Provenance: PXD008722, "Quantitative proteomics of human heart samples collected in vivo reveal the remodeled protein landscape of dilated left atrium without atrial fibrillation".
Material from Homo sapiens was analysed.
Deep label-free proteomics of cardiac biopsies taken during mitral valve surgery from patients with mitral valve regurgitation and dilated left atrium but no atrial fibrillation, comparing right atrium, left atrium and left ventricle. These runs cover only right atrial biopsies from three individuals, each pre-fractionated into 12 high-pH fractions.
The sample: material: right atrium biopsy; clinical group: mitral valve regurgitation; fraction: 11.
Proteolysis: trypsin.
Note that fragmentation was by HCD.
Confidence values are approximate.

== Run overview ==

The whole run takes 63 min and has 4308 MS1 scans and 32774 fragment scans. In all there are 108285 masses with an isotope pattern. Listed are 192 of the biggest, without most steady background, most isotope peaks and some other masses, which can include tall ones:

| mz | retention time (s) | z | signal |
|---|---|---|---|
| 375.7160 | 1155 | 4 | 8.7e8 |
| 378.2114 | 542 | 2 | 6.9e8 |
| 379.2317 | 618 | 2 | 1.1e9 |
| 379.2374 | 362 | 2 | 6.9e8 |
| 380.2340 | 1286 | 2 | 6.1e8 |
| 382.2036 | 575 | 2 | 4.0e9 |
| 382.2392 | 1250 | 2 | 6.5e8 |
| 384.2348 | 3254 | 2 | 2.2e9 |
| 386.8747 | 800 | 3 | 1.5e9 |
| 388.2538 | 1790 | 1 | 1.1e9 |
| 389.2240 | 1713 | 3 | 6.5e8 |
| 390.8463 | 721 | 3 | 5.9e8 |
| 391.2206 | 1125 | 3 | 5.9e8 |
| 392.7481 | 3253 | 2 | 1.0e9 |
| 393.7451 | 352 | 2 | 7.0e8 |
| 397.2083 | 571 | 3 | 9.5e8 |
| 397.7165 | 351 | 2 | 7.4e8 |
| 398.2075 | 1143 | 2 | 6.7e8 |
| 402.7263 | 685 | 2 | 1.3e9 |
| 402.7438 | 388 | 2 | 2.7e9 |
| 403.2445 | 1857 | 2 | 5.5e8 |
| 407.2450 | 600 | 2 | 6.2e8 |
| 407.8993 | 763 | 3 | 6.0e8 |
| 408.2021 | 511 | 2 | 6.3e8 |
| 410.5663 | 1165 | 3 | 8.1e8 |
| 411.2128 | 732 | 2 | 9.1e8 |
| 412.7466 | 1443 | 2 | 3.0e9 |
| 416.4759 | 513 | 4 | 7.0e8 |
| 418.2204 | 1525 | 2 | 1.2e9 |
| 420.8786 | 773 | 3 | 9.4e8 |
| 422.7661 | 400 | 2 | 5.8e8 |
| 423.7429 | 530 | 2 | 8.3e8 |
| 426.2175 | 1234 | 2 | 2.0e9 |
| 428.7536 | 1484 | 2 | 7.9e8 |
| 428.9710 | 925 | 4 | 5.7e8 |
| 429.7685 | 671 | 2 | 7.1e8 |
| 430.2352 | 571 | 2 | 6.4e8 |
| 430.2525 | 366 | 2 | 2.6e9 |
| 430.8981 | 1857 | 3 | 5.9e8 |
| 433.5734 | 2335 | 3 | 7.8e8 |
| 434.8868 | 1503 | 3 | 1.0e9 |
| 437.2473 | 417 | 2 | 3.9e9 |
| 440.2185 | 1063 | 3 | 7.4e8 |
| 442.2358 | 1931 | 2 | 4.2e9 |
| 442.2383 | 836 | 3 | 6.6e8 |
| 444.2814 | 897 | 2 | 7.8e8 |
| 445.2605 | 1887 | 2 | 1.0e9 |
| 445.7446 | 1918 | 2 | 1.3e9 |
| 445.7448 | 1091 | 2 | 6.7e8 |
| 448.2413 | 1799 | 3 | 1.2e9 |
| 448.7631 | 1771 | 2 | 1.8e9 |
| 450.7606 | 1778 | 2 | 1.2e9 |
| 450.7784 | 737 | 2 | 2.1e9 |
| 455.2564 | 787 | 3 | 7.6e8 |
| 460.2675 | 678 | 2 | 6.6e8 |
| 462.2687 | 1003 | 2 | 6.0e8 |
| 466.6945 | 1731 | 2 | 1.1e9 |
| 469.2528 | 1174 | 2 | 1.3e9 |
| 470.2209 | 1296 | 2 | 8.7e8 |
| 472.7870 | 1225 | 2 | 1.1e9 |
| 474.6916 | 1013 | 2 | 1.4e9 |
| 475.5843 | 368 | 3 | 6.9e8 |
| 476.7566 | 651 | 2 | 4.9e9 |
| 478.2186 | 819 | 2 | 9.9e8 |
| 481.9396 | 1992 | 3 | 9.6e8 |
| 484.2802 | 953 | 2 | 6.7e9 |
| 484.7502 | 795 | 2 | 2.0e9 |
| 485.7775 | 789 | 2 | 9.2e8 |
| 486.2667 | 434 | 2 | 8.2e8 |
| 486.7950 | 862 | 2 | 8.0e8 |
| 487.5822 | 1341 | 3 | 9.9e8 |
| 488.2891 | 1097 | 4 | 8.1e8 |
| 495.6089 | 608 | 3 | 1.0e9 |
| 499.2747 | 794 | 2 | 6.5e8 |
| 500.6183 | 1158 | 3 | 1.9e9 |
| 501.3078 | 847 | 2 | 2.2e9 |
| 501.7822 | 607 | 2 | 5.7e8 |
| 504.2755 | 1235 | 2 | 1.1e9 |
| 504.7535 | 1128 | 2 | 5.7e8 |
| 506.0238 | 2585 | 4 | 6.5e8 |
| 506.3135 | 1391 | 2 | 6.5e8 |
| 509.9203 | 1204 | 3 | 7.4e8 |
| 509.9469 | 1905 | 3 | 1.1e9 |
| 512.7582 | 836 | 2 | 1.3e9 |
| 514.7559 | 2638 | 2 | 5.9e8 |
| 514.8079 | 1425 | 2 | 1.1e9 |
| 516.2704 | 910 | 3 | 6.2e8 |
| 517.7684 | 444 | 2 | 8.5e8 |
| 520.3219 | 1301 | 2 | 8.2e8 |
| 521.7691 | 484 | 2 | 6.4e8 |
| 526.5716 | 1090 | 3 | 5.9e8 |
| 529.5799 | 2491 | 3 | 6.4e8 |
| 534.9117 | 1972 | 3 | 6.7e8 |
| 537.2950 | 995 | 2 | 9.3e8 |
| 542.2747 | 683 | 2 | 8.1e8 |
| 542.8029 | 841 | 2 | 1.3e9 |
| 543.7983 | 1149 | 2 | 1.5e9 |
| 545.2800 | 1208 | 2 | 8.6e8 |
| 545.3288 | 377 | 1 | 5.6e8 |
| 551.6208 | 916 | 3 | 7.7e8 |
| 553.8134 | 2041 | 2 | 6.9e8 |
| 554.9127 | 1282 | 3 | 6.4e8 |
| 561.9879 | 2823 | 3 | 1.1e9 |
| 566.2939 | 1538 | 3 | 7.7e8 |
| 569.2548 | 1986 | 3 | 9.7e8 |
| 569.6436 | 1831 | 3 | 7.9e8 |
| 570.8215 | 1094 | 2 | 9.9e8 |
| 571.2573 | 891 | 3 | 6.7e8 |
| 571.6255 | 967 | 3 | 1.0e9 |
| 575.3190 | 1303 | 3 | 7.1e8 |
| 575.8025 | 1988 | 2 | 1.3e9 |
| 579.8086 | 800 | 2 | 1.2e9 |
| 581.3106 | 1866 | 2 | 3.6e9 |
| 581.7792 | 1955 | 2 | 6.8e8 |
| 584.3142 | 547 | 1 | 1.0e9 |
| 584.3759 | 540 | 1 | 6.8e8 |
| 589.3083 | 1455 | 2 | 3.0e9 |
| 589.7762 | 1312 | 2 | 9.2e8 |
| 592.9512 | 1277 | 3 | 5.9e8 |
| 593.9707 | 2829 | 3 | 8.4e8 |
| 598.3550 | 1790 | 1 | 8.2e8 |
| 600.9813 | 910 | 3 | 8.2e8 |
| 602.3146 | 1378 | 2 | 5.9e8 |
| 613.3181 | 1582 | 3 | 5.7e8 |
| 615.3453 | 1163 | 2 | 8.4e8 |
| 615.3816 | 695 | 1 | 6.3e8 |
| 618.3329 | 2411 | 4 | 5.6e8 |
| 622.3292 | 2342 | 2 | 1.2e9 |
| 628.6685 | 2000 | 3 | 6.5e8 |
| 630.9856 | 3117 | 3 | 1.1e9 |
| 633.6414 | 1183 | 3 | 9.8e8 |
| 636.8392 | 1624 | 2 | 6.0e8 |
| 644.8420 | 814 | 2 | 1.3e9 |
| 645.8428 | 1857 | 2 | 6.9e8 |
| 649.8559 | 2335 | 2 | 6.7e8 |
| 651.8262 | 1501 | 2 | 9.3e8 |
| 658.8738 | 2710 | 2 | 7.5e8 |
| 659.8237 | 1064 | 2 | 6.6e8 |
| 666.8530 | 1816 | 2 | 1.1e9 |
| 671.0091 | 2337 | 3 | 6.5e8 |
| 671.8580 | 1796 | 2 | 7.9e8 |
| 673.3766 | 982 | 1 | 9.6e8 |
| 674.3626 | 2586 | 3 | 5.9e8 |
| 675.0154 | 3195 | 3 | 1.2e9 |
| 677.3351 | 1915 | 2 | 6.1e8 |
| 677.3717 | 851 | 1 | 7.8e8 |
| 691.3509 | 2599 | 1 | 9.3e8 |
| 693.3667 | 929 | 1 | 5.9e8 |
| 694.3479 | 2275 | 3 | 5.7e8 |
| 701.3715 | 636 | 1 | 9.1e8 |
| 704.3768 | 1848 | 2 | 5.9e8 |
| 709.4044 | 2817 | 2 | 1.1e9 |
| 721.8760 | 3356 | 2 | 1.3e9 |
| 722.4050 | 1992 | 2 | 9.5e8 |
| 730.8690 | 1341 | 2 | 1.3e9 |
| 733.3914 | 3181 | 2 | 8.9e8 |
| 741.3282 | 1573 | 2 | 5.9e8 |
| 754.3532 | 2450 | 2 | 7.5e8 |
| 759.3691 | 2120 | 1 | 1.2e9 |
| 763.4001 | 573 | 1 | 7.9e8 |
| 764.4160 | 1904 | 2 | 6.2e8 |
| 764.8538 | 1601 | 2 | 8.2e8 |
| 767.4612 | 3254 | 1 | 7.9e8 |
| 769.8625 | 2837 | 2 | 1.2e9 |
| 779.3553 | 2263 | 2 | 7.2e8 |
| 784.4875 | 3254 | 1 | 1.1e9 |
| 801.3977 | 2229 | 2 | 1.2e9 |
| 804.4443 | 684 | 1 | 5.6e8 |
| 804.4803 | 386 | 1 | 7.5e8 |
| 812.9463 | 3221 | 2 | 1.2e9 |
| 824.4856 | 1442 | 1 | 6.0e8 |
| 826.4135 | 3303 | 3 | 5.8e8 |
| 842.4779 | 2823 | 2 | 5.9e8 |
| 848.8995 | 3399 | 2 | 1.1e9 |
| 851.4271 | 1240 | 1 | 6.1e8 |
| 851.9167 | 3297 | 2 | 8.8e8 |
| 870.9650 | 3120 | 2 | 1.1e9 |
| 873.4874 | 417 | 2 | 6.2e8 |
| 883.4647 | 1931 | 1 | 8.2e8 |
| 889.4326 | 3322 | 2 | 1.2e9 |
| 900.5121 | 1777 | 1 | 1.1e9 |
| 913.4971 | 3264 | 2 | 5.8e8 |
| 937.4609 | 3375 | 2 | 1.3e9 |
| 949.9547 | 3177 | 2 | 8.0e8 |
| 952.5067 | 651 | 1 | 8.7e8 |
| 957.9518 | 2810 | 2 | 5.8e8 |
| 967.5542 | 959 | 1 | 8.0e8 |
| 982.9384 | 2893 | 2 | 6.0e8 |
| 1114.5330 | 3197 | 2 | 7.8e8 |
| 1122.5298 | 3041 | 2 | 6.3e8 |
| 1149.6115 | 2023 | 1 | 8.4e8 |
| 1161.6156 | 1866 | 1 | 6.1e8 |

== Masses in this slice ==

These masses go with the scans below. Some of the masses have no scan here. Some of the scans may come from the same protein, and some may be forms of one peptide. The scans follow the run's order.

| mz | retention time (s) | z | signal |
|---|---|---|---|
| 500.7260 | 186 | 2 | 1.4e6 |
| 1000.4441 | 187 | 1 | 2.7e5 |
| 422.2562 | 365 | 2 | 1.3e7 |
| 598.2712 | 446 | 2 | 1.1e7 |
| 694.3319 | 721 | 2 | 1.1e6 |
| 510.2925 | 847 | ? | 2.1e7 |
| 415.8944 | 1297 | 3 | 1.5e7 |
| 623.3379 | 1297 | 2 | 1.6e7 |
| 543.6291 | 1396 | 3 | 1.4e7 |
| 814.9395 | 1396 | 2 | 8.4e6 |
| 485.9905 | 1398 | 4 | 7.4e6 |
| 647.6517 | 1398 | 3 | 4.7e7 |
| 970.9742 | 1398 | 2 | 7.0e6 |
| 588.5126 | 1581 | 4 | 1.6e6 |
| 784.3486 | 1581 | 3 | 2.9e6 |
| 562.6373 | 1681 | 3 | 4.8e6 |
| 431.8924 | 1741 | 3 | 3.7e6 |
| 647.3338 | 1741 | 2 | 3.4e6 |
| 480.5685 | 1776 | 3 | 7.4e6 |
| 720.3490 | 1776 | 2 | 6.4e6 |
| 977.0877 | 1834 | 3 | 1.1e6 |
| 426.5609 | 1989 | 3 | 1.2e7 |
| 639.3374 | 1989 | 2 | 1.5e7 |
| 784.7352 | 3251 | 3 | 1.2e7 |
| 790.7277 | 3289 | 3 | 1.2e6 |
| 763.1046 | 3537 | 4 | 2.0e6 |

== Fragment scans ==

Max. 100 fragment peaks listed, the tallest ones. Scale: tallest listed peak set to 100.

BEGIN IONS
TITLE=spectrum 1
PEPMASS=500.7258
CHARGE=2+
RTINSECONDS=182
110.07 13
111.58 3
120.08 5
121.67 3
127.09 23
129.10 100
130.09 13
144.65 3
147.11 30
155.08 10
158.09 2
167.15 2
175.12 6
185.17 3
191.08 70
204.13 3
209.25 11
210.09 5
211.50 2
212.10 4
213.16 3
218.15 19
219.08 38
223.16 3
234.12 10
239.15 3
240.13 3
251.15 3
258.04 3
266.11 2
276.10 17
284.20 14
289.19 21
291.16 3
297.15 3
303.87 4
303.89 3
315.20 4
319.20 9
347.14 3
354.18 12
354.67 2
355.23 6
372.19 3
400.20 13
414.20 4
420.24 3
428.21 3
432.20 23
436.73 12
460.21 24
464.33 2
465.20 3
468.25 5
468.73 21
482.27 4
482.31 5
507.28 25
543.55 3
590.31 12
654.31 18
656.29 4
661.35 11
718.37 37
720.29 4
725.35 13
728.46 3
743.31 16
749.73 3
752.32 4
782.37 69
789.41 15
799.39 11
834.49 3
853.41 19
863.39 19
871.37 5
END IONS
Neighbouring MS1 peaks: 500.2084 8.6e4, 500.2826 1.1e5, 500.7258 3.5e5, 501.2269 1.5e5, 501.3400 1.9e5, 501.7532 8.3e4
Rank 1: M(+15.99)AGAM(+15.99)STTAK
Match probability: 0.99
Peak assignments: 147.11 [y1]; 218.15 [y2]; 319.20 [y3]; 420.24 [y4]; 507.28 [y5]; 654.31 [y6]; 725.35 [y7]; 782.37 [y8]; 853.41 [y9]; 219.08 [b2]; 276.10 [b3]; 347.14 [b4]; 129.10 [y1-H2O]; 130.09 [y1-NH3]; 590.31 [y6-CH4SO]; 661.35 [y7-CH4SO]; 354.18 [y7-H2O++]; 354.67 [y7-NH3++]; 718.37 [y8-CH4SO]; 789.41 [y9-CH4SO]; 155.08 [b2-CH4SO]; 212.10 [b3-CH4SO]; 191.08 [a2]; 468.73 [precursor-CH4SO++]

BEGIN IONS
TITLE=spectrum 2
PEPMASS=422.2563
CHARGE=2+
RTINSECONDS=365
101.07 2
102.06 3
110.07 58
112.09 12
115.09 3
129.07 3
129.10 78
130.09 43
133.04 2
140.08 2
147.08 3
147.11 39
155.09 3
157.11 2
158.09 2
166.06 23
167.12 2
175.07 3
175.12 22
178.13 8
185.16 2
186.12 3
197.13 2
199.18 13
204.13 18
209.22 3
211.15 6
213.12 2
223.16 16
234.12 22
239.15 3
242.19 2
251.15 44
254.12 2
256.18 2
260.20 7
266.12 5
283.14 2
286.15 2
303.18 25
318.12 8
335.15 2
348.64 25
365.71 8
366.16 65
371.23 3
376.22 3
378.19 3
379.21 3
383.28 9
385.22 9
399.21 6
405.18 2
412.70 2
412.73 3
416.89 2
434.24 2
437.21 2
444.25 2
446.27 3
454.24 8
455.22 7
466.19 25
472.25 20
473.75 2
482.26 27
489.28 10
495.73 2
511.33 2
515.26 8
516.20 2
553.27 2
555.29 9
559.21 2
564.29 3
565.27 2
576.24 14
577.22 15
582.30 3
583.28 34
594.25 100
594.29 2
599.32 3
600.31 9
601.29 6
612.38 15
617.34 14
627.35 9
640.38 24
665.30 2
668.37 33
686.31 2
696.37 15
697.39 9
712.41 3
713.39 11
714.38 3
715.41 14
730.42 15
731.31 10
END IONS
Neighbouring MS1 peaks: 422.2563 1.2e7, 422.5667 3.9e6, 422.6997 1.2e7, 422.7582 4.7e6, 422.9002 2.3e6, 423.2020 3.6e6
Rank 1: LLRQEGK
Match probability: 0.95
Peak assignments: 147.11 [y1]; 204.13 [y2]; 617.34 [y5]; 730.42 [y6]; 365.71 [y6++]; 383.28 [b3]; 511.33 [b4]; 640.38 [b5]; 697.39 [b6]; 129.10 [y1-H2O]; 130.09 [y1-NH3]; 186.12 [y2-H2O]; 599.32 [y5-H2O]; 600.31 [y5-NH3]; 712.41 [y6-H2O]; 713.39 [y6-NH3]; 199.18 [a2]; 612.38 [a5]; 101.07 [Imm-Q]; 102.06 [Imm-E]; 112.09 [Imm-R-NH3]

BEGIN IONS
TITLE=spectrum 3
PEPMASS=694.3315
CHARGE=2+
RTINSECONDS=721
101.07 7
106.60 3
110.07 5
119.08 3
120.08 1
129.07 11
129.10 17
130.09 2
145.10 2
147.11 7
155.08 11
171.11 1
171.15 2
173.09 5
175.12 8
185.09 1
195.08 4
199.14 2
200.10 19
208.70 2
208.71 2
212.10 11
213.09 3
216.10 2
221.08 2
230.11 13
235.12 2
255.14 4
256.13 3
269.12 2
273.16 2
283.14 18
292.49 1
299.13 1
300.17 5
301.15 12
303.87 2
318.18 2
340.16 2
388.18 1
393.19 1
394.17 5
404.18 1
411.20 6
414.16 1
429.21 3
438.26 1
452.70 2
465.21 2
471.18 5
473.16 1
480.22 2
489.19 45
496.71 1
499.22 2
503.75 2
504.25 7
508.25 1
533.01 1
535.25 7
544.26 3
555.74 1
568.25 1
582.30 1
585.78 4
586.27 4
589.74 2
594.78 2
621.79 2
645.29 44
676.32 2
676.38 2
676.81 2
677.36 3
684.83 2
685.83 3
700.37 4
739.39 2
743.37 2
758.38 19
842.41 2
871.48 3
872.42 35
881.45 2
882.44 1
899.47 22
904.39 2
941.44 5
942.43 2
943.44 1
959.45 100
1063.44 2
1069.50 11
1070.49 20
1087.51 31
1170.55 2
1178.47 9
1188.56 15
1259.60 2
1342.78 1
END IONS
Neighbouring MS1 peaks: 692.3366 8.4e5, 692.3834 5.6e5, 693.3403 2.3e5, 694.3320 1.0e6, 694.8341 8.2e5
Rank 1: AGATQSNIRPGGGSD
Match probability: 0.99
Peak assignments: 221.08 [y2]; 489.19 [y6]; 645.29 [y7]; 758.38 [y8]; 872.42 [y9]; 959.45 [y10]; 1087.51 [y11]; 544.26 [y11++]; 1188.56 [y12]; 594.78 [y12++]; 1259.60 [y13]; 129.07 [b2]; 200.10 [b3]; 301.15 [b4]; 429.21 [b5]; 743.37 [b8]; 899.47 [b9]; 471.18 [y6-H2O]; 941.44 [y10-H2O]; 942.43 [y10-NH3]; 1069.50 [y11-H2O]; 1070.49 [y11-NH3]; 535.25 [y11-H2O++]; 1170.55 [y12-H2O]; 585.78 [y12-H2O++]; 586.27 [y12-NH3++]; 621.79 [y13-NH3++]; 283.14 [b4-H2O]; 411.20 [b5-H2O]; 499.22 [b6-NH3]; 881.45 [b9-H2O]; 882.44 [b9-NH3]; 101.07 [a2]; 273.16 [a4]; 871.48 [a9]; 145.10 [AT-CO internal]; 155.08 [PG internal]; 173.09 [AT internal]; 212.10 [PGG internal]; 216.10 [QS internal]; 230.11 [TQ internal]; 269.12 [PGGG internal]; 388.18 [ATQS internal]

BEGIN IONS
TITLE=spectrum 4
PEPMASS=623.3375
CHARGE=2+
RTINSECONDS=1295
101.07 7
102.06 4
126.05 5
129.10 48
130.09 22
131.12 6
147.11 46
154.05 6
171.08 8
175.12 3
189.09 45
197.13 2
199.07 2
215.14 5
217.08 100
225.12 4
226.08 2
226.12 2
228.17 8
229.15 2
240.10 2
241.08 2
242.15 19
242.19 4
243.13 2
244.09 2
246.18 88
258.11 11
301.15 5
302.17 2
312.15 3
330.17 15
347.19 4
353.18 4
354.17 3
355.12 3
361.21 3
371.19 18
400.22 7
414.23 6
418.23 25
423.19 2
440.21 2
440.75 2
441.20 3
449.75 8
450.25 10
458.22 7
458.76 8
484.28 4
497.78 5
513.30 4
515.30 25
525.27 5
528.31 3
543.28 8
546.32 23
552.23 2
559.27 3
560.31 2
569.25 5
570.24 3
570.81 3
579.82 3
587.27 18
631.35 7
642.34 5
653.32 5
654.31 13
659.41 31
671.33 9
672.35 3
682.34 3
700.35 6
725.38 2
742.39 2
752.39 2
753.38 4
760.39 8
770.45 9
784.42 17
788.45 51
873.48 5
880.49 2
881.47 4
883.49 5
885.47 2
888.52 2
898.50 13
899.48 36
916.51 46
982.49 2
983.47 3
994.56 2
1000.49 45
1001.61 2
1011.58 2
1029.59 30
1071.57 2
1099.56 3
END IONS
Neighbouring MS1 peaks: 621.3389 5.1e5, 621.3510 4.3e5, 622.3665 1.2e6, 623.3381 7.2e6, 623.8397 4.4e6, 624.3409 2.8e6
Rank 1: SEIQELKGDVK
Match probability: 0.99
Peak assignments: 147.11 [y1]; 246.18 [y2]; 361.21 [y3]; 418.23 [y4]; 546.32 [y5]; 659.41 [y6]; 788.45 [y7]; 916.51 [y8]; 458.76 [y8++]; 1029.59 [y9]; 515.30 [y9++]; 579.82 [y10++]; 217.08 [b2]; 330.17 [b3]; 458.22 [b4]; 587.27 [b5]; 700.35 [b6]; 885.47 [b8]; 1000.49 [b9]; 1099.56 [b10]; 129.10 [y1-H2O]; 130.09 [y1-NH3]; 228.17 [y2-H2O]; 229.15 [y2-NH3]; 400.22 [y4-H2O]; 528.31 [y5-H2O]; 898.50 [y8-H2O]; 899.48 [y8-NH3]; 449.75 [y8-H2O++]; 450.25 [y8-NH3++]; 1011.58 [y9-H2O]; 570.81 [y10-H2O++]; 199.07 [b2-H2O]; 312.15 [b3-H2O]; 440.21 [b4-H2O]; 441.20 [b4-NH3]; 569.25 [b5-H2O]; 570.24 [b5-NH3]; 682.34 [b6-H2O]; 982.49 [b9-H2O]; 983.47 [b9-NH3]; 189.09 [a2]; 302.17 [a3]; 559.27 [a5]; 1071.57 [a10]; 215.14 [EI-CO internal]; 225.12 [EI-H2O internal]; 240.10 [QE-H2O internal]; 242.15 [IQ internal]; 242.19 [LK internal]; 243.13 [EI internal]; 258.11 [QE internal]; 301.15 [KGD internal]; 353.18 [EIQ-H2O internal]; 371.19 [EIQ internal]; 414.23 [LKGD internal]; 484.28 [IQEL internal]; 101.07 [Imm-Q]; 102.06 [Imm-E]

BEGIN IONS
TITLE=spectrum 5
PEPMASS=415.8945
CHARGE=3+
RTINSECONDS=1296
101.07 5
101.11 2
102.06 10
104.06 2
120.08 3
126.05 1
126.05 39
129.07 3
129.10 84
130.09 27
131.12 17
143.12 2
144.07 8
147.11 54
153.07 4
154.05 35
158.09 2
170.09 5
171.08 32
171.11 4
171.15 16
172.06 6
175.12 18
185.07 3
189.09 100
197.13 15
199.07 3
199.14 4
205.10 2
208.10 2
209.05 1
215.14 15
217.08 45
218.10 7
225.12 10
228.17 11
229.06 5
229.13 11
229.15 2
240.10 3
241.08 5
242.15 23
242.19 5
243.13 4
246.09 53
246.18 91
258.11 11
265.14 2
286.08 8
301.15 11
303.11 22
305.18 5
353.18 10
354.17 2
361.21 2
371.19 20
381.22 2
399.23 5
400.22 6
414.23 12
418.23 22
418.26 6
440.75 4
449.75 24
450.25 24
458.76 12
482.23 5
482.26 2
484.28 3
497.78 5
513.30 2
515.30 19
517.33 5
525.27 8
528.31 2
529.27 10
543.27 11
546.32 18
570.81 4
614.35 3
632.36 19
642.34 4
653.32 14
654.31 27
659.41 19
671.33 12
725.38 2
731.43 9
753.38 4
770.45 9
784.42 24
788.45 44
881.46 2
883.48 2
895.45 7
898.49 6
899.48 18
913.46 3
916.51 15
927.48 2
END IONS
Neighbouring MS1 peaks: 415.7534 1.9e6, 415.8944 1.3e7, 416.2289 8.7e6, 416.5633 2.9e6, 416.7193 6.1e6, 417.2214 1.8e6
The same neutral mass as scan 4, in a different charge state and at about the same time. Recurring here: that scan's y3, y4, y5, y6, y7, y8, y8++ and y9++.
Rank 1: SEIQELKGDVK
Match probability: 0.99
Peak assignments: 147.11 [y1]; 246.18 [y2]; 361.21 [y3]; 418.23 [y4]; 546.32 [y5]; 659.41 [y6]; 788.45 [y7]; 916.51 [y8]; 458.76 [y8++]; 515.30 [y9++]; 217.08 [b2]; 129.10 [y1-H2O]; 130.09 [y1-NH3]; 228.17 [y2-H2O]; 229.15 [y2-NH3]; 400.22 [y4-H2O]; 528.31 [y5-H2O]; 770.45 [y7-H2O]; 898.49 [y8-H2O]; 899.48 [y8-NH3]; 449.75 [y8-H2O++]; 450.25 [y8-NH3++]; 570.81 [y10-H2O++]; 199.07 [b2-H2O]; 189.09 [a2]; 215.14 [EI-CO internal]; 225.12 [EI-H2O internal]; 240.10 [QE-H2O internal]; 242.15 [IQ internal]; 242.19 [LK internal]; 243.13 [EI internal]; 258.11 [QE internal]; 301.15 [KGD internal]; 353.18 [EIQ-H2O internal]; 371.19 [EIQ internal]; 414.23 [LKGD internal]; 484.28 [IQEL internal]; 101.07 [Imm-Q]; 101.11 [Imm-K]; 102.06 [Imm-E]
Apparently also in the isolation window: VVDVIGTK (2+, m/z 415.75): 199.14 [b2]; 305.18 [y3]; 418.26 [y4]; 517.33 [y5]; 632.36 [y6]; 731.43 [y7]

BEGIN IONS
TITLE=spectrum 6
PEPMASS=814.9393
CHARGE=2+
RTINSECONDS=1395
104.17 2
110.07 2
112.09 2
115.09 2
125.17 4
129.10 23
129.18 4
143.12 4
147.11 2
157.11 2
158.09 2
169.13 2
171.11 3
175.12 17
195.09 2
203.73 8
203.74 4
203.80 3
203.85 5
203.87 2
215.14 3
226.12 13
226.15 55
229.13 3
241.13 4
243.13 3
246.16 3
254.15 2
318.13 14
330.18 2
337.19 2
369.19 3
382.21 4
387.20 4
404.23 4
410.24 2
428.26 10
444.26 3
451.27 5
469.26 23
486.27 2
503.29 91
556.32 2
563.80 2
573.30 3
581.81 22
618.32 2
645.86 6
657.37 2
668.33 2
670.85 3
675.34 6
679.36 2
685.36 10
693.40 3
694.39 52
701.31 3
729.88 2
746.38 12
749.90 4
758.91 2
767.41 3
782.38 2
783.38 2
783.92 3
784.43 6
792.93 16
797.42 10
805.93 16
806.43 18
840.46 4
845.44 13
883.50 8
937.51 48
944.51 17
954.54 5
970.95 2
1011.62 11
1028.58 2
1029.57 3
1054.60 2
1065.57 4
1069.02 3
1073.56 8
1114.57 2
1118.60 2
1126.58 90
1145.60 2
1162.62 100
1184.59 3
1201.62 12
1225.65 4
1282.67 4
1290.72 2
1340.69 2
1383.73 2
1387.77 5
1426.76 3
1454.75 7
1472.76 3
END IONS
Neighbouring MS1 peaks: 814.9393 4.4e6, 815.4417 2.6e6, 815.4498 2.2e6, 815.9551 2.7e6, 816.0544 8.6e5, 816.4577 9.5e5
Rank 1: GITRQEVVAGDVGTAR
Match probability: 0.99
Peak assignments: 175.12 [y1]; 246.16 [y2]; 404.23 [y4]; 503.29 [y5]; 618.32 [y6]; 675.34 [y7]; 746.38 [y8]; 845.44 [y9]; 944.51 [y10]; 1073.56 [y11]; 1201.62 [y12]; 679.36 [y13++]; 729.88 [y14++]; 171.11 [b2]; 428.26 [b4]; 556.32 [b5]; 685.36 [b6]; 784.43 [b7]; 883.50 [b8]; 954.54 [b9]; 1126.58 [b11]; 563.80 [b11++]; 1225.65 [b12]; 1282.67 [b13]; 1383.73 [b14]; 1454.75 [b15]; 157.11 [y1-H2O]; 158.09 [y1-NH3]; 229.13 [y2-NH3]; 330.18 [y3-NH3]; 387.20 [y4-NH3]; 486.27 [y5-NH3]; 1184.59 [y12-NH3]; 1340.69 [y13-NH3]; 670.85 [y13-NH3++]; 254.15 [b3-H2O]; 668.33 [b6-NH3]; 767.41 [b7-NH3]; 937.51 [b9-NH3]; 469.26 [b9-NH3++]; 143.12 [a2]; 657.37 [a6]; 1426.76 [a15]; 805.93 [precursor-H2O++]; 806.43 [precursor-NH3++]; 215.14 [IT internal]; 112.09 [Imm-R-NH3]

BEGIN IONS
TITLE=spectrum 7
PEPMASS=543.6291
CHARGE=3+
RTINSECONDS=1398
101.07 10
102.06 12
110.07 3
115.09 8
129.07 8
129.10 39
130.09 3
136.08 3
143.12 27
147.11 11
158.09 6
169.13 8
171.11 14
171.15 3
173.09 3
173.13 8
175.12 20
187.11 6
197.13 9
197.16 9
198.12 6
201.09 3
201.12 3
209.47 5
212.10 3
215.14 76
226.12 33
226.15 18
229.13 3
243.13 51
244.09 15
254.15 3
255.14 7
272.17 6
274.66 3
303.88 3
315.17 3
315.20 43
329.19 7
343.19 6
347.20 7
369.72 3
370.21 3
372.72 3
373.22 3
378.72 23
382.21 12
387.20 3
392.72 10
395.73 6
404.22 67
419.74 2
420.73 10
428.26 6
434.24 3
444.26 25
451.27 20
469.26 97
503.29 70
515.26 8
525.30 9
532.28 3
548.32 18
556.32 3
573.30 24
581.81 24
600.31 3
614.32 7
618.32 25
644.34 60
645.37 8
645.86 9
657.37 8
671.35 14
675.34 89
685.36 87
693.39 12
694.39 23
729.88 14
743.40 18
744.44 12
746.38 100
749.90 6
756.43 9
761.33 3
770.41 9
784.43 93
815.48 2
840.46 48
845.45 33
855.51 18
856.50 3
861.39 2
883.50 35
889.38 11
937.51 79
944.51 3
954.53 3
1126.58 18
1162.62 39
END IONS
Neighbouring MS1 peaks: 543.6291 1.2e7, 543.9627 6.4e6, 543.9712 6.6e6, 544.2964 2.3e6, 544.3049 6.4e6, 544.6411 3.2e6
The same neutral mass as scan 6, in a different charge state and at about the same time. Shared peaks include scan 6's y4, y5, y6, y7, y8, y9, y10 and y14++.
Rank 1: GITRQEVVAGDVGTAR
Match probability: 0.99
Peak assignments: 175.12 [y1]; 347.20 [y3]; 404.22 [y4]; 503.29 [y5]; 618.32 [y6]; 675.34 [y7]; 746.38 [y8]; 845.45 [y9]; 944.51 [y10]; 729.88 [y14++]; 171.11 [b2]; 428.26 [b4]; 556.32 [b5]; 685.36 [b6]; 343.19 [b6++]; 784.43 [b7]; 392.72 [b7++]; 883.50 [b8]; 954.53 [b9]; 1126.58 [b11]; 158.09 [y1-NH3]; 229.13 [y2-NH3]; 387.20 [y4-NH3]; 600.31 [y6-H2O]; 254.15 [b3-H2O]; 937.51 [b9-NH3]; 469.26 [b9-NH3++]; 143.12 [a2]; 657.37 [a6]; 855.51 [a8]; 129.07 [AG internal]; 173.09 [TA internal]; 197.13 [IT-H2O internal]; 215.14 [IT internal]; 244.09 [AGD internal]; 515.26 [TRQE internal]; 101.07 [Imm-Q]; 102.06 [Imm-E]

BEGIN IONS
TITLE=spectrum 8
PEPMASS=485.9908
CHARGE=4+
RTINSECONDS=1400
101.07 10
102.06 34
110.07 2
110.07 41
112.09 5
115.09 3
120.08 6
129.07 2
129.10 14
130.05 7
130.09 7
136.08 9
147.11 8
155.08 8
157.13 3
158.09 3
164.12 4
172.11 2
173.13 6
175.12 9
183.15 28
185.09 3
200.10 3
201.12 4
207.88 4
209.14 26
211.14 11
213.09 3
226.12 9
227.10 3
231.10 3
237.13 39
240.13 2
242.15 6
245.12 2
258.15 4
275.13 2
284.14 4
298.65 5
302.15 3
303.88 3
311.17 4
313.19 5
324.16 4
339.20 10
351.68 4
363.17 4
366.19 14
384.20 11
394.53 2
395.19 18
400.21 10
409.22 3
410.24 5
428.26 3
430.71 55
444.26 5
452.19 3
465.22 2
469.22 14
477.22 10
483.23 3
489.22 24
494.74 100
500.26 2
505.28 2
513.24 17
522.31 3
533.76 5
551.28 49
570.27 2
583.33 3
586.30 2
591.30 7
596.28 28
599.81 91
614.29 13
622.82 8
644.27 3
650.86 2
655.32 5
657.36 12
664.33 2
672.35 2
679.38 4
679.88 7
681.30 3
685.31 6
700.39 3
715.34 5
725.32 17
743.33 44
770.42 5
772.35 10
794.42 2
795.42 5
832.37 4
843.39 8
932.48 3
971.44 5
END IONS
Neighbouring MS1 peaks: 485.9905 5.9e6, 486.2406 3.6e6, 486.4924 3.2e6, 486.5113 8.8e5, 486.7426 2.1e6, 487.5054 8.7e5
Rank 1: HVFETEPLQASGRPC(+57.02)GR
Match probability: 0.99
Peak assignments: 175.12 [y1]; 489.22 [y4]; 245.12 [y4++]; 351.68 [y6++]; 395.19 [y7++]; 430.71 [y8++]; 494.74 [y9++]; 551.28 [y10++]; 599.81 [y11++]; 400.21 [y11+++]; 664.33 [y12++]; 237.13 [b2]; 384.20 [b3]; 513.24 [b4]; 614.29 [b5]; 743.33 [b6]; 158.09 [y1-NH3]; 685.31 [y6-NH3]; 772.35 [y7-NH3]; 843.39 [y8-NH3]; 971.44 [y9-NH3]; 591.30 [y11-NH3++]; 655.32 [y12-H2O++]; 110.07 [b2-H2O++]; 366.19 [b3-H2O]; 596.28 [b5-H2O]; 298.65 [b5-H2O++]; 725.32 [b6-H2O]; 363.17 [b6-H2O++]; 209.14 [a2]; 586.30 [a5]; 715.34 [a6]; 172.11 [QA-CO internal]; 183.15 [PL-CO internal]; 200.10 [QA internal]; 211.14 [PL internal]; 213.09 [ET-H2O internal]; 227.10 [EP internal]; 231.10 [ET internal]; 242.15 [LQ internal]; 313.19 [LQA internal]; 339.20 [PLQ internal]; 410.24 [PLQA internal]; 101.07 [Imm-Q]; 102.06 [Imm-E]; 110.07 [Imm-H]; 112.09 [Imm-R-NH3]; 120.08 [Imm-F]

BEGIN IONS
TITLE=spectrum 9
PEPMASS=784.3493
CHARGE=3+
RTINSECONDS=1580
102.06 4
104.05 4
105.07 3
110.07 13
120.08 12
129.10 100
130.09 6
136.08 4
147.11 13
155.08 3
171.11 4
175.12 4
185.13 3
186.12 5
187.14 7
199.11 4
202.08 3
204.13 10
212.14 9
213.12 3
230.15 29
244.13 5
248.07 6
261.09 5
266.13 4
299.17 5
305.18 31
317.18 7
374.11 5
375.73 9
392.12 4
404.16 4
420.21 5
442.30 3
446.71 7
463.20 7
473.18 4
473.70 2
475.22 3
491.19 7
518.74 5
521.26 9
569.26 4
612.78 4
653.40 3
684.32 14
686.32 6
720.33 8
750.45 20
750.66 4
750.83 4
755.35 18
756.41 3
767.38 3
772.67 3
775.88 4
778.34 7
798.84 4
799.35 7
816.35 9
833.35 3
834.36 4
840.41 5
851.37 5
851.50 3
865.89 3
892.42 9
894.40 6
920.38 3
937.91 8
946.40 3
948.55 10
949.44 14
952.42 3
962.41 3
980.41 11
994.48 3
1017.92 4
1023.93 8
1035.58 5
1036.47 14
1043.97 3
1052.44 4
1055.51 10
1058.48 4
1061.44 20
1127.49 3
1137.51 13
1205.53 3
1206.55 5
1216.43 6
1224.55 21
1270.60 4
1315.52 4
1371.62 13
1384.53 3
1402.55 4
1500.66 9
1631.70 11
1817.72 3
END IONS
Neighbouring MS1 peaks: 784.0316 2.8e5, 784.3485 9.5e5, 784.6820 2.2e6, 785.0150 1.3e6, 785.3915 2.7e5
Rank 1: TKSC(+57.02)SGVMEFSTSGHAYTDTGK
Match probability: 0.99
Peak assignments: 147.11 [y1]; 204.13 [y2]; 305.18 [y3]; 420.21 [y4]; 521.26 [y5]; 684.32 [y6]; 755.35 [y7]; 892.42 [y8]; 446.71 [y8++]; 949.44 [y9]; 475.22 [y9++]; 1036.47 [y10]; 518.74 [y10++]; 1137.51 [y11]; 569.26 [y11++]; 1224.55 [y12]; 612.78 [y12++]; 1371.62 [y13]; 1500.66 [y14]; 750.83 [y14++]; 1631.70 [y15]; 816.35 [y15++]; 865.89 [y16++]; 894.40 [y17++]; 937.91 [y18++]; 1017.92 [y19++]; 1061.44 [y20++]; 750.66 [y21+++]; 230.15 [b2]; 317.18 [b3]; 720.33 [b7]; 851.37 [b8]; 980.41 [b9]; 1127.49 [b10]; 798.84 [b15++]; 834.36 [b16++]; 1023.93 [b19++]; 129.10 [y1-H2O]; 130.09 [y1-NH3]; 186.12 [y2-H2O]; 1052.44 [y20-H2O++]; 212.14 [b2-H2O]; 213.12 [b2-NH3]; 299.17 [b3-H2O]; 962.41 [b9-H2O]; 952.42 [a9]; 778.34 [precursor-H2O+++]; 244.13 [SGV internal]; 248.07 [SC(+57.02) internal]; 261.09 [ME internal]; 266.13 [GHA internal]; 392.12 [SC(+57.02)SG internal]; 404.16 [C(+57.02)SGV internal]; 463.20 [KSC(+57.02)S internal]; 102.06 [Imm-E]; 104.05 [Imm-M]; 110.07 [Imm-H]; 120.08 [Imm-F]; 136.08 [Imm-Y]; 799.35 [b15++ isotope]

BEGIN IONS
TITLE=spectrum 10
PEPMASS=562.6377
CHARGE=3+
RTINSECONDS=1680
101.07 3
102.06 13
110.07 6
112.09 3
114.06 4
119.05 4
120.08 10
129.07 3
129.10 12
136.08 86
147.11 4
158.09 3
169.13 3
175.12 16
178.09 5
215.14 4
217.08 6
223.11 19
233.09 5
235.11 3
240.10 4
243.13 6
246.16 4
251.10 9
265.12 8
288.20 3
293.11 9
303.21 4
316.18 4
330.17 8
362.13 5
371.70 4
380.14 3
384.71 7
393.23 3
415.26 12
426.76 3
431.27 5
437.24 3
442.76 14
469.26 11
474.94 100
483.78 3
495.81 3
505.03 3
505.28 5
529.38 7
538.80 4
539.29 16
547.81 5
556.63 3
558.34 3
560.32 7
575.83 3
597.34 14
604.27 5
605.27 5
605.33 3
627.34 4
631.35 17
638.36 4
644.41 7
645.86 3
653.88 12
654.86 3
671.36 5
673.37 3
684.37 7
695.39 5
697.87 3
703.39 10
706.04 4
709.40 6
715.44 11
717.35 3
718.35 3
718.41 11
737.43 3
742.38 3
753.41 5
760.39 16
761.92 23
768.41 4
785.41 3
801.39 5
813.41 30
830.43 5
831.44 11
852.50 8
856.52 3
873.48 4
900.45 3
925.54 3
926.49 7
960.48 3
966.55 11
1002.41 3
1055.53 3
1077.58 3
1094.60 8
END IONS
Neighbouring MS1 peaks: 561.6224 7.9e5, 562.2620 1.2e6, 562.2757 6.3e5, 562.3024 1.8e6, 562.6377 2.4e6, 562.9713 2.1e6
Rank 1: YSELVQNHADLLRK
Match probability: 0.99
Peak assignments: 147.11 [y1]; 303.21 [y2]; 529.38 [y4]; 644.41 [y5]; 715.44 [y6]; 852.50 [y7]; 426.76 [y7++]; 966.55 [y8]; 483.78 [y8++]; 1094.60 [y9]; 547.81 [y9++]; 597.34 [y10++]; 653.88 [y11++]; 761.92 [y13++]; 251.10 [b2]; 380.14 [b3]; 129.10 [y1-H2O]; 1077.58 [y9-NH3]; 538.80 [y9-H2O++]; 539.29 [y9-NH3++]; 709.40 [y12-H2O++]; 753.41 [y13-NH3++]; 233.09 [b2-H2O]; 362.13 [b3-H2O]; 223.11 [a2]; 330.17 [SEL internal]; 101.07 [Imm-Q]; 102.06 [Imm-E]; 110.07 [Imm-H]; 112.09 [Imm-R-NH3]; 136.08 [Imm-Y]

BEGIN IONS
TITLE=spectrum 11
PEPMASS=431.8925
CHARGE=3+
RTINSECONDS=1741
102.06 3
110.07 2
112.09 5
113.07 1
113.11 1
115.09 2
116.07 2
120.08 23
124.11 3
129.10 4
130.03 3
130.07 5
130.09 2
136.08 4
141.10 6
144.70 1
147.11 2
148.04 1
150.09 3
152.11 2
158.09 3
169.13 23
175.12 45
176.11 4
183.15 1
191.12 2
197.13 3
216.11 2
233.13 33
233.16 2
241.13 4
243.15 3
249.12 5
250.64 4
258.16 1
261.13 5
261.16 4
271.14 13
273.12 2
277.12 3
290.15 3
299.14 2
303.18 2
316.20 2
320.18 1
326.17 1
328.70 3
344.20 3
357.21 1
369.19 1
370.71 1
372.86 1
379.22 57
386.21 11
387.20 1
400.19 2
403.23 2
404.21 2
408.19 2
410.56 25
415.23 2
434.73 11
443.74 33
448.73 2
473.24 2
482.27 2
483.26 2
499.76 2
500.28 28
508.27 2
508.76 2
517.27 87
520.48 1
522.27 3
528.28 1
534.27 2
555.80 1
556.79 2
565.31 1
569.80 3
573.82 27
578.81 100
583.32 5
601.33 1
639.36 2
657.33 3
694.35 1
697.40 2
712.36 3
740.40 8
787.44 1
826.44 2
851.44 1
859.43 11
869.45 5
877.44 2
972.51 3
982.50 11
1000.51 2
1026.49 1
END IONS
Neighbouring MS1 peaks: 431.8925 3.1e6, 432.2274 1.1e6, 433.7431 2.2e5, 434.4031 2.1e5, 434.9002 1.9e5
Rank 1: M(+15.99)LFETRPLDR
Match probability: 0.99
Peak assignments: 175.12 [y1]; 290.15 [y2]; 403.23 [y3]; 500.28 [y4]; 250.64 [y4++]; 328.70 [y5++]; 379.22 [y6++]; 443.74 [y7++]; 517.27 [y8++]; 573.82 [y9++]; 261.13 [b2]; 408.19 [b3]; 158.09 [y1-NH3]; 273.12 [y2-NH3]; 482.27 [y4-H2O]; 483.26 [y4-NH3]; 639.36 [y5-NH3]; 320.18 [y5-NH3++]; 740.40 [y6-NH3]; 370.71 [y6-NH3++]; 869.45 [y7-NH3]; 434.73 [y7-H2O++]; 508.27 [y8-H2O++]; 508.76 [y8-NH3++]; 565.31 [y9-NH3++]; 197.13 [b2-CH4SO]; 344.20 [b3-CH4SO]; 473.24 [b4-CH4SO]; 233.13 [a2]; 410.56 [precursor-CH4SO+++]; 233.16 [LF-CO internal]; 249.12 [FE-CO internal]; 258.16 [TR internal]; 261.16 [LF internal]; 277.12 [FE internal]; 326.17 [PLD internal]; 369.19 [ETR-H2O internal]; 387.20 [ETR internal]; 534.27 [FETR internal]; 102.06 [Imm-E]; 112.09 [Imm-R-NH3]; 120.08 [Imm-F]

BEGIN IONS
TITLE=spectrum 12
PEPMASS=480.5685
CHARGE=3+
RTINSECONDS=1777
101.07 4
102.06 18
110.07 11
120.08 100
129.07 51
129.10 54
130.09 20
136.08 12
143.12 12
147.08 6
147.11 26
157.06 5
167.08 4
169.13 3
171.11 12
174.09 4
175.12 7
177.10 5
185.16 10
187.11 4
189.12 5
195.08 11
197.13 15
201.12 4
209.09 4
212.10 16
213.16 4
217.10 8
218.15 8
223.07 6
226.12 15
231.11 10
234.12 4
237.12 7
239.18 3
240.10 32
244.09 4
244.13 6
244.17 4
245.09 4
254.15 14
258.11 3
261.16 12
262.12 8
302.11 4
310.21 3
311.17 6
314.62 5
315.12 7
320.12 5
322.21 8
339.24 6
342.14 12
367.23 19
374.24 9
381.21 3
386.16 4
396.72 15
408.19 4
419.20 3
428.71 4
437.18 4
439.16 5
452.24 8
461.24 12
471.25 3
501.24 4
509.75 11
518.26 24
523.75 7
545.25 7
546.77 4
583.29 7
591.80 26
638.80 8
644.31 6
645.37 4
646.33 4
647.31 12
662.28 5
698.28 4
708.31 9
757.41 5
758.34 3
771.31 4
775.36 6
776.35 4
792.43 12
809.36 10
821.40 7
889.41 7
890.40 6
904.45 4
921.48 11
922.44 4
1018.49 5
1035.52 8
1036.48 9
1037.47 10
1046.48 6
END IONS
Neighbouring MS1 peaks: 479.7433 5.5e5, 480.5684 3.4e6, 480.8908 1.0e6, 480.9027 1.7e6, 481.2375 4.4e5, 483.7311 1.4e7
Rank 1: EQFNEFRDLNK
Match probability: 0.99
Peak assignments: 147.11 [y1]; 261.16 [y2]; 374.24 [y3]; 645.37 [y5]; 792.43 [y6]; 396.72 [y6++]; 921.48 [y7]; 461.24 [y7++]; 1035.52 [y8]; 518.26 [y8++]; 591.80 [y9++]; 258.11 [b2]; 129.10 [y1-H2O]; 130.09 [y1-NH3]; 244.13 [y2-NH3]; 471.25 [y4-H2O]; 904.45 [y7-NH3]; 452.24 [y7-H2O++]; 1018.49 [y8-NH3]; 509.75 [y8-NH3++]; 583.29 [y9-NH3++]; 647.31 [y10-NH3++]; 240.10 [b2-H2O]; 102.06 [a1]; 419.20 [FRD internal]; 101.07 [Imm-Q]; 120.08 [Imm-F]

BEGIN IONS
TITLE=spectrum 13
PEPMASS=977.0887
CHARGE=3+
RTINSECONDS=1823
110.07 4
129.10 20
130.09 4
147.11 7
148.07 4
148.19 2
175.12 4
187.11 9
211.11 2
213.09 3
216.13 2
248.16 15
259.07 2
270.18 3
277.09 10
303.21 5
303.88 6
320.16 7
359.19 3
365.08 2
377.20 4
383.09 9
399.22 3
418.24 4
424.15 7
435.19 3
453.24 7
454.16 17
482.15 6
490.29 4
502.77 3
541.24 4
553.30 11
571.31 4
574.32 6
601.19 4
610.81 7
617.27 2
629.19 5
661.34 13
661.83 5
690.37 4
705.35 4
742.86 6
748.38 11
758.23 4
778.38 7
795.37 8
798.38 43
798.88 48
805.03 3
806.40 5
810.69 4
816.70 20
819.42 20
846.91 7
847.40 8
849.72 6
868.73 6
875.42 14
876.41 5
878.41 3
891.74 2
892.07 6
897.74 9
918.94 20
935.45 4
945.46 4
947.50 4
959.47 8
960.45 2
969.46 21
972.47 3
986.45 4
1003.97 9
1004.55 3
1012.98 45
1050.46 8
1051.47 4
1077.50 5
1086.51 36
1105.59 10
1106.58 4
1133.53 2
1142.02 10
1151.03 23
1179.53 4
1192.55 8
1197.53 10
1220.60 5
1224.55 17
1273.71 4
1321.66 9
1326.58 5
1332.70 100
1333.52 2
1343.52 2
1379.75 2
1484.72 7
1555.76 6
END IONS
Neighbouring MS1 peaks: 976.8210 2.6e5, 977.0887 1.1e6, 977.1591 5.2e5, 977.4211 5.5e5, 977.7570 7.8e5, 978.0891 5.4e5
Rank 1: SC(+47.98)SGVM(+15.99)EFSTSGHAYTDTGKASGNLETK
Match probability: 0.80
Alternatives: other (confidence 0.20)
Peak assignments: 147.11 [y1]; 248.16 [y2]; 377.20 [y3]; 490.29 [y4]; 748.38 [y7]; 819.42 [y8]; 502.77 [y10++]; 1105.59 [y11]; 553.30 [y11++]; 1220.60 [y12]; 610.81 [y12++]; 1321.66 [y13]; 661.34 [y13++]; 1484.72 [y14]; 742.86 [y14++]; 1555.76 [y15]; 778.38 [y15++]; 846.91 [y16++]; 875.42 [y17++]; 918.94 [y18++]; 969.46 [y19++]; 1012.98 [y20++]; 1086.51 [y21++]; 1151.03 [y22++]; 1224.55 [y23++]; 868.73 [y25+++]; 897.74 [y26+++]; 383.09 [b4]; 482.15 [b5]; 629.19 [b6]; 758.23 [b7]; 129.10 [y1-H2O]; 130.09 [y1-NH3]; 359.19 [y3-H2O]; 960.45 [y19-H2O++]; 1003.97 [y20-H2O++]; 1077.50 [y21-H2O++]; 1142.02 [y22-H2O++]; 1192.55 [y23-CH4SO++]; 365.08 [b4-H2O]; 454.16 [a5]; 601.19 [a6]; 259.07 [M(+15.99)E-H2O internal]; 277.09 [M(+15.99)E internal]; 424.15 [M(+15.99)EF internal]; 110.07 [Imm-H]

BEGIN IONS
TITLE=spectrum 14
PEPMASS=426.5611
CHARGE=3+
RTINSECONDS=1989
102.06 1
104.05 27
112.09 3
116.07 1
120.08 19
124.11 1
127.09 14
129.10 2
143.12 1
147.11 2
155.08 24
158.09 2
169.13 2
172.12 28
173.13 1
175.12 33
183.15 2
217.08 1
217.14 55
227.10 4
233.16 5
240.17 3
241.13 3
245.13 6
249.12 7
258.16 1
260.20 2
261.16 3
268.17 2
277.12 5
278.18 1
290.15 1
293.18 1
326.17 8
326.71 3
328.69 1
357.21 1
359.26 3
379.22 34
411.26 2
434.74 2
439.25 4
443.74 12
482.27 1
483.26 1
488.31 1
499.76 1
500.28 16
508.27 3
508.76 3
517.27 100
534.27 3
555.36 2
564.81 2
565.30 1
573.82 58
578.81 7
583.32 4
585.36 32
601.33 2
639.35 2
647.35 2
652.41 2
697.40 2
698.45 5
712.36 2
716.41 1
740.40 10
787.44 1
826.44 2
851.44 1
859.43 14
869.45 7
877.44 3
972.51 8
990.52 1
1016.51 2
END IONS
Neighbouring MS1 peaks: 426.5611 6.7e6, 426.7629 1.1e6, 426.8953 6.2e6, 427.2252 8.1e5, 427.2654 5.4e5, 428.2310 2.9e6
Relative to scan 11, the neutral mass is about 15.99 Da lighter. Shared peaks include scan 11's y1, y2, y4, y5++, y6++, y7++, y8++ and y9++. Moved by the same mass: scan 11's b2 to 245.13.
Rank 1: MLFETRPLDR
Match probability: 0.99
Peak assignments: 175.12 [y1]; 290.15 [y2]; 500.28 [y4]; 328.69 [y5++]; 379.22 [y6++]; 443.74 [y7++]; 517.27 [y8++]; 573.82 [y9++]; 245.13 [b2]; 158.09 [y1-NH3]; 482.27 [y4-H2O]; 483.26 [y4-NH3]; 639.35 [y5-NH3]; 740.40 [y6-NH3]; 869.45 [y7-NH3]; 434.74 [y7-H2O++]; 1016.51 [y8-NH3]; 508.27 [y8-H2O++]; 508.76 [y8-NH3++]; 564.81 [y9-H2O++]; 565.30 [y9-NH3++]; 217.14 [a2]; 233.16 [LF-CO internal]; 249.12 [FE-CO internal]; 258.16 [TR internal]; 261.16 [LF internal]; 277.12 [FE internal]; 326.17 [PLD internal]; 534.27 [FETR internal]; 102.06 [Imm-E]; 104.05 [Imm-M]; 112.09 [Imm-R-NH3]; 120.08 [Imm-F]

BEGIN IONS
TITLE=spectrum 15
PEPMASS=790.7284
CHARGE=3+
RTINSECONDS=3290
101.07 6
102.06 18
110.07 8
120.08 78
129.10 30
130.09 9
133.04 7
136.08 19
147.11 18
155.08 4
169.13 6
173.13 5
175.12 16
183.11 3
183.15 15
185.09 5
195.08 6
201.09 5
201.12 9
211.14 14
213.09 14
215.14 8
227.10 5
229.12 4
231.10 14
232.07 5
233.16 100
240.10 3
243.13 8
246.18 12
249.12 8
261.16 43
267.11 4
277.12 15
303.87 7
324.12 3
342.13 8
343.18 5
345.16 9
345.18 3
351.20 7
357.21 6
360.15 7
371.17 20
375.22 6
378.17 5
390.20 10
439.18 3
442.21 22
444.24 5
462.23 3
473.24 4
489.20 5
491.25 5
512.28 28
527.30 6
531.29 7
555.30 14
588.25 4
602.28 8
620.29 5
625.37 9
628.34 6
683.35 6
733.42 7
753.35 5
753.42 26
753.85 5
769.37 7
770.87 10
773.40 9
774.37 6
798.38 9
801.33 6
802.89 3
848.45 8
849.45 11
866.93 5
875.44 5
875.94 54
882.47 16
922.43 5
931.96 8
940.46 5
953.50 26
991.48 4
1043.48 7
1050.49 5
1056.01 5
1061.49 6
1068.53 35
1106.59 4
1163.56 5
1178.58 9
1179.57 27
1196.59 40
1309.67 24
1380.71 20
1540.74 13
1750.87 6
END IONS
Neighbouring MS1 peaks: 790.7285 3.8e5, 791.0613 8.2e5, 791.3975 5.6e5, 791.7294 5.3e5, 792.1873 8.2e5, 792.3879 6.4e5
Rank 1: LFQ(+0.98)TEPLC(+57.02)AIQDAEGAIHEVK
Match probability: 0.98
Peak assignments: 147.11 [y1]; 246.18 [y2]; 375.22 [y3]; 512.28 [y4]; 625.37 [y5]; 753.42 [y7]; 882.47 [y8]; 953.50 [y9]; 1068.53 [y10]; 1196.59 [y11]; 1309.67 [y12]; 1380.71 [y13]; 1540.74 [y14]; 770.87 [y14++]; 1750.87 [y16]; 875.94 [y16++]; 940.46 [y17++]; 261.16 [b2]; 390.20 [b3]; 491.25 [b4]; 620.29 [b5]; 1061.49 [b9]; 129.10 [y1-H2O]; 130.09 [y1-NH3]; 357.21 [y3-H2O]; 1178.58 [y11-H2O]; 1179.57 [y11-NH3]; 866.93 [y16-H2O++]; 931.96 [y17-NH3++]; 473.24 [b4-H2O]; 602.28 [b5-H2O]; 1043.48 [b9-H2O]; 233.16 [a2]; 183.15 [PL-CO internal]; 201.09 [AE internal]; 201.12 [EV-CO internal]; 211.14 [PL internal]; 213.09 [Q(+0.98)T-H2O internal]; 227.10 [EP internal]; 229.12 [EV internal]; 231.10 [Q(+0.98)T internal]; 232.07 [C(+57.02)A internal]; 249.12 [FQ(+0.98)-CO internal]; 267.11 [HE internal]; 277.12 [FQ(+0.98) internal]; 345.16 [LC(+57.02)A internal]; 360.15 [FQ(+0.98)T-H2O internal]; 371.17 [PLC(+57.02) internal]; 378.17 [FQ(+0.98)T internal]; 442.21 [PLC(+57.02)A internal]; 555.30 [PLC(+57.02)AI internal]; 683.35 [PLC(+57.02)AIQ internal]; 101.07 [Imm-Q]; 102.06 [Imm-E]; 110.07 [Imm-H]; 120.08 [Imm-F]; 133.04 [Imm-C(cam)]

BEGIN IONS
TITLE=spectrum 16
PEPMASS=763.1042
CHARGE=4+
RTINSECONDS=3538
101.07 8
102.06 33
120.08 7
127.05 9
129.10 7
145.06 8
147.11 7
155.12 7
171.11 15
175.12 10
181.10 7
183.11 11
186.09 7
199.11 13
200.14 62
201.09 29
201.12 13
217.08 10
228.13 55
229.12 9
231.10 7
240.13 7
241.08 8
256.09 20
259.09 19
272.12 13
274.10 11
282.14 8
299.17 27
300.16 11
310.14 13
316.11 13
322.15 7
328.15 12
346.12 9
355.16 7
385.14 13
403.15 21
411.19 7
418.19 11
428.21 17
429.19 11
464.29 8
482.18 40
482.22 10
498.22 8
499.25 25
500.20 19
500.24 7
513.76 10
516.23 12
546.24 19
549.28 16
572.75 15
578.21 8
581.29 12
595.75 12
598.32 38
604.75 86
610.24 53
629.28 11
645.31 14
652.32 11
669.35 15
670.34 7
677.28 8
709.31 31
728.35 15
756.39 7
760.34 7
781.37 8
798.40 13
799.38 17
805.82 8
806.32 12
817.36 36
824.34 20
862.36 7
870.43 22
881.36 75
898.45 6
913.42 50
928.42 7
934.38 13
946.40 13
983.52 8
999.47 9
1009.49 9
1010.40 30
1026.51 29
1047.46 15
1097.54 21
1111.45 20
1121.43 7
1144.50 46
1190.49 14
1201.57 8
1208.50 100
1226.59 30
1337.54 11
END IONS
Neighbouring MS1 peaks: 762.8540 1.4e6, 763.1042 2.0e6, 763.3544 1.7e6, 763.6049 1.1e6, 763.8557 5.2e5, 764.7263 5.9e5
Rank 1: NLAEAVAEDLAEVLGSEEPTEGDVQC(+57.02)M(+15.99)R at M+1
Match probability: 0.99
Peak assignments: 175.12 [y1]; 322.15 [y2]; 482.18 [y3]; 610.24 [y4]; 709.31 [y5]; 355.16 [y5++]; 824.34 [y6]; 881.36 [y7]; 1010.40 [y8]; 1111.45 [y9]; 1208.50 [y10]; 604.75 [y10++]; 1337.54 [y11]; 805.82 [y14++]; 862.36 [y15++]; 228.13 [b2]; 299.17 [b3]; 428.21 [b4]; 499.25 [b5]; 598.32 [b6]; 669.35 [b7]; 798.40 [b8]; 913.42 [b9]; 1026.51 [b10]; 1097.54 [b11]; 1226.59 [b12]; 418.19 [y3-CH4SO]; 546.24 [y4-CH4SO]; 645.31 [y5-CH4SO]; 760.34 [y6-CH4SO]; 806.32 [y6-H2O]; 817.36 [y7-CH4SO]; 946.40 [y8-CH4SO]; 1047.46 [y9-CH4SO]; 1144.50 [y10-CH4SO]; 1190.49 [y10-H2O]; 572.75 [y10-CH4SO++]; 595.75 [y10-H2O++]; 282.14 [b3-NH3]; 411.19 [b4-NH3]; 482.22 [b5-NH3]; 581.29 [b6-NH3]; 652.32 [b7-NH3]; 781.37 [b8-NH3]; 1009.49 [b10-NH3]; 200.14 [a2]; 127.05 [GS-H2O internal]; 145.06 [GS internal]; 171.11 [AV internal]; 181.10 [PT-H2O internal]; 199.11 [PT internal]; 201.09 [AE internal]; 201.12 [DL-CO internal]; 217.08 [SE internal]; 229.12 [DL internal]; 231.10 [TE internal]; 241.08 [EE-H2O internal]; 256.09 [GSE-H2O internal]; 259.09 [EE internal]; 272.12 [AEA internal]; 274.10 [GSE internal]; 300.16 [EAV internal]; 310.14 [EPT-H2O internal]; 316.11 [AED internal]; 328.15 [EPT internal]; 346.12 [SEE internal]; 403.15 [GSEE internal]; 429.19 [AEDL internal]; 500.20 [PTEGD internal]; 101.07 [Imm-Q]; 102.06 [Imm-E]

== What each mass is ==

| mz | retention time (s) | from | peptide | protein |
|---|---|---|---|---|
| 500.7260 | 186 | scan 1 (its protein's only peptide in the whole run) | M(+15.99)AGAM(+15.99)STTAK | CHMP2B (rests on one peptide) |
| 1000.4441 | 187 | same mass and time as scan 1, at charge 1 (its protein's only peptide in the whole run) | M(+15.99)AGAM(+15.99)STTAK | CHMP2B (rests on one peptide) |
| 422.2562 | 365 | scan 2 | LLRQEGK | MRPL9 |
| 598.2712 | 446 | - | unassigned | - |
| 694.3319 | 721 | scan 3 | AGATQSNIRPGGGSD | XIRP1 |
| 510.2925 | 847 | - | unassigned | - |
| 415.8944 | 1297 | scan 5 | SEIQELKGDVK | XIRP1 |
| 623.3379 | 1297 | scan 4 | SEIQELKGDVK | XIRP1 |
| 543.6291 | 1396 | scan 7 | GITRQEVVAGDVGTAR | XIRP1 |
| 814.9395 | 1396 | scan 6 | GITRQEVVAGDVGTAR | XIRP1 |
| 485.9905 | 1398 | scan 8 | HVFETEPLQASGRPC(+57.02)GR | XIRP1 |
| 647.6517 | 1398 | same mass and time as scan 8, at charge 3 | HVFETEPLQASGRPC(+57.02)GR | XIRP1 |
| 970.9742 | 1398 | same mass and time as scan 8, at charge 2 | HVFETEPLQASGRPC(+57.02)GR | XIRP1 |
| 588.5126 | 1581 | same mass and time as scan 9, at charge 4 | TKSC(+57.02)SGVMEFSTSGHAYTDTGK | VDAC3 |
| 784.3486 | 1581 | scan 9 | TKSC(+57.02)SGVMEFSTSGHAYTDTGK | VDAC3 |
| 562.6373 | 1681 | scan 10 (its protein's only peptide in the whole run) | YSELVQNHADLLRK | HIP1 (rests on one peptide) |
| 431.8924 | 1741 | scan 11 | M(+15.99)LFETRPLDR | XIRP1 |
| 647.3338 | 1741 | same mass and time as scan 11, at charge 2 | M(+15.99)LFETRPLDR | XIRP1 |
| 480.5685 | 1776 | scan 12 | EQFNEFRDLNK | RCN1 |
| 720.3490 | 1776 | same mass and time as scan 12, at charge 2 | EQFNEFRDLNK | RCN1 |
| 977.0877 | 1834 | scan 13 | SC(+47.98)SGVM(+15.99)EFSTSGHAYTDTGKASGNLETK (uncertain) | VDAC3, if the peptide is right |
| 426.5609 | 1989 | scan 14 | MLFETRPLDR | XIRP1 |
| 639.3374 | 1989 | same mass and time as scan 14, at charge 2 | MLFETRPLDR | XIRP1 |
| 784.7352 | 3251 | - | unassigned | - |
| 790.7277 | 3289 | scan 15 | LFQ(+0.98)TEPLC(+57.02)AIQDAEGAIHEVK | XIRP1 |
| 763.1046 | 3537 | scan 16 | NLAEAVAEDLAEVLGSEEPTEGDVQC(+57.02)M(+15.99)R at M+1 | XIRP1 |

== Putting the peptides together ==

- Scans 3, 4, 5, 6, 7, 8, 11, 14, 15 and 16: 7 peptides of Xin actin-binding repeat-containing protein 1 (XIRP1, Q702N8). These scans cover residues 68-95, 193-202, 219-229, 234-254, 536-551, 661-677 and 1096-1110 of its 1843 residues.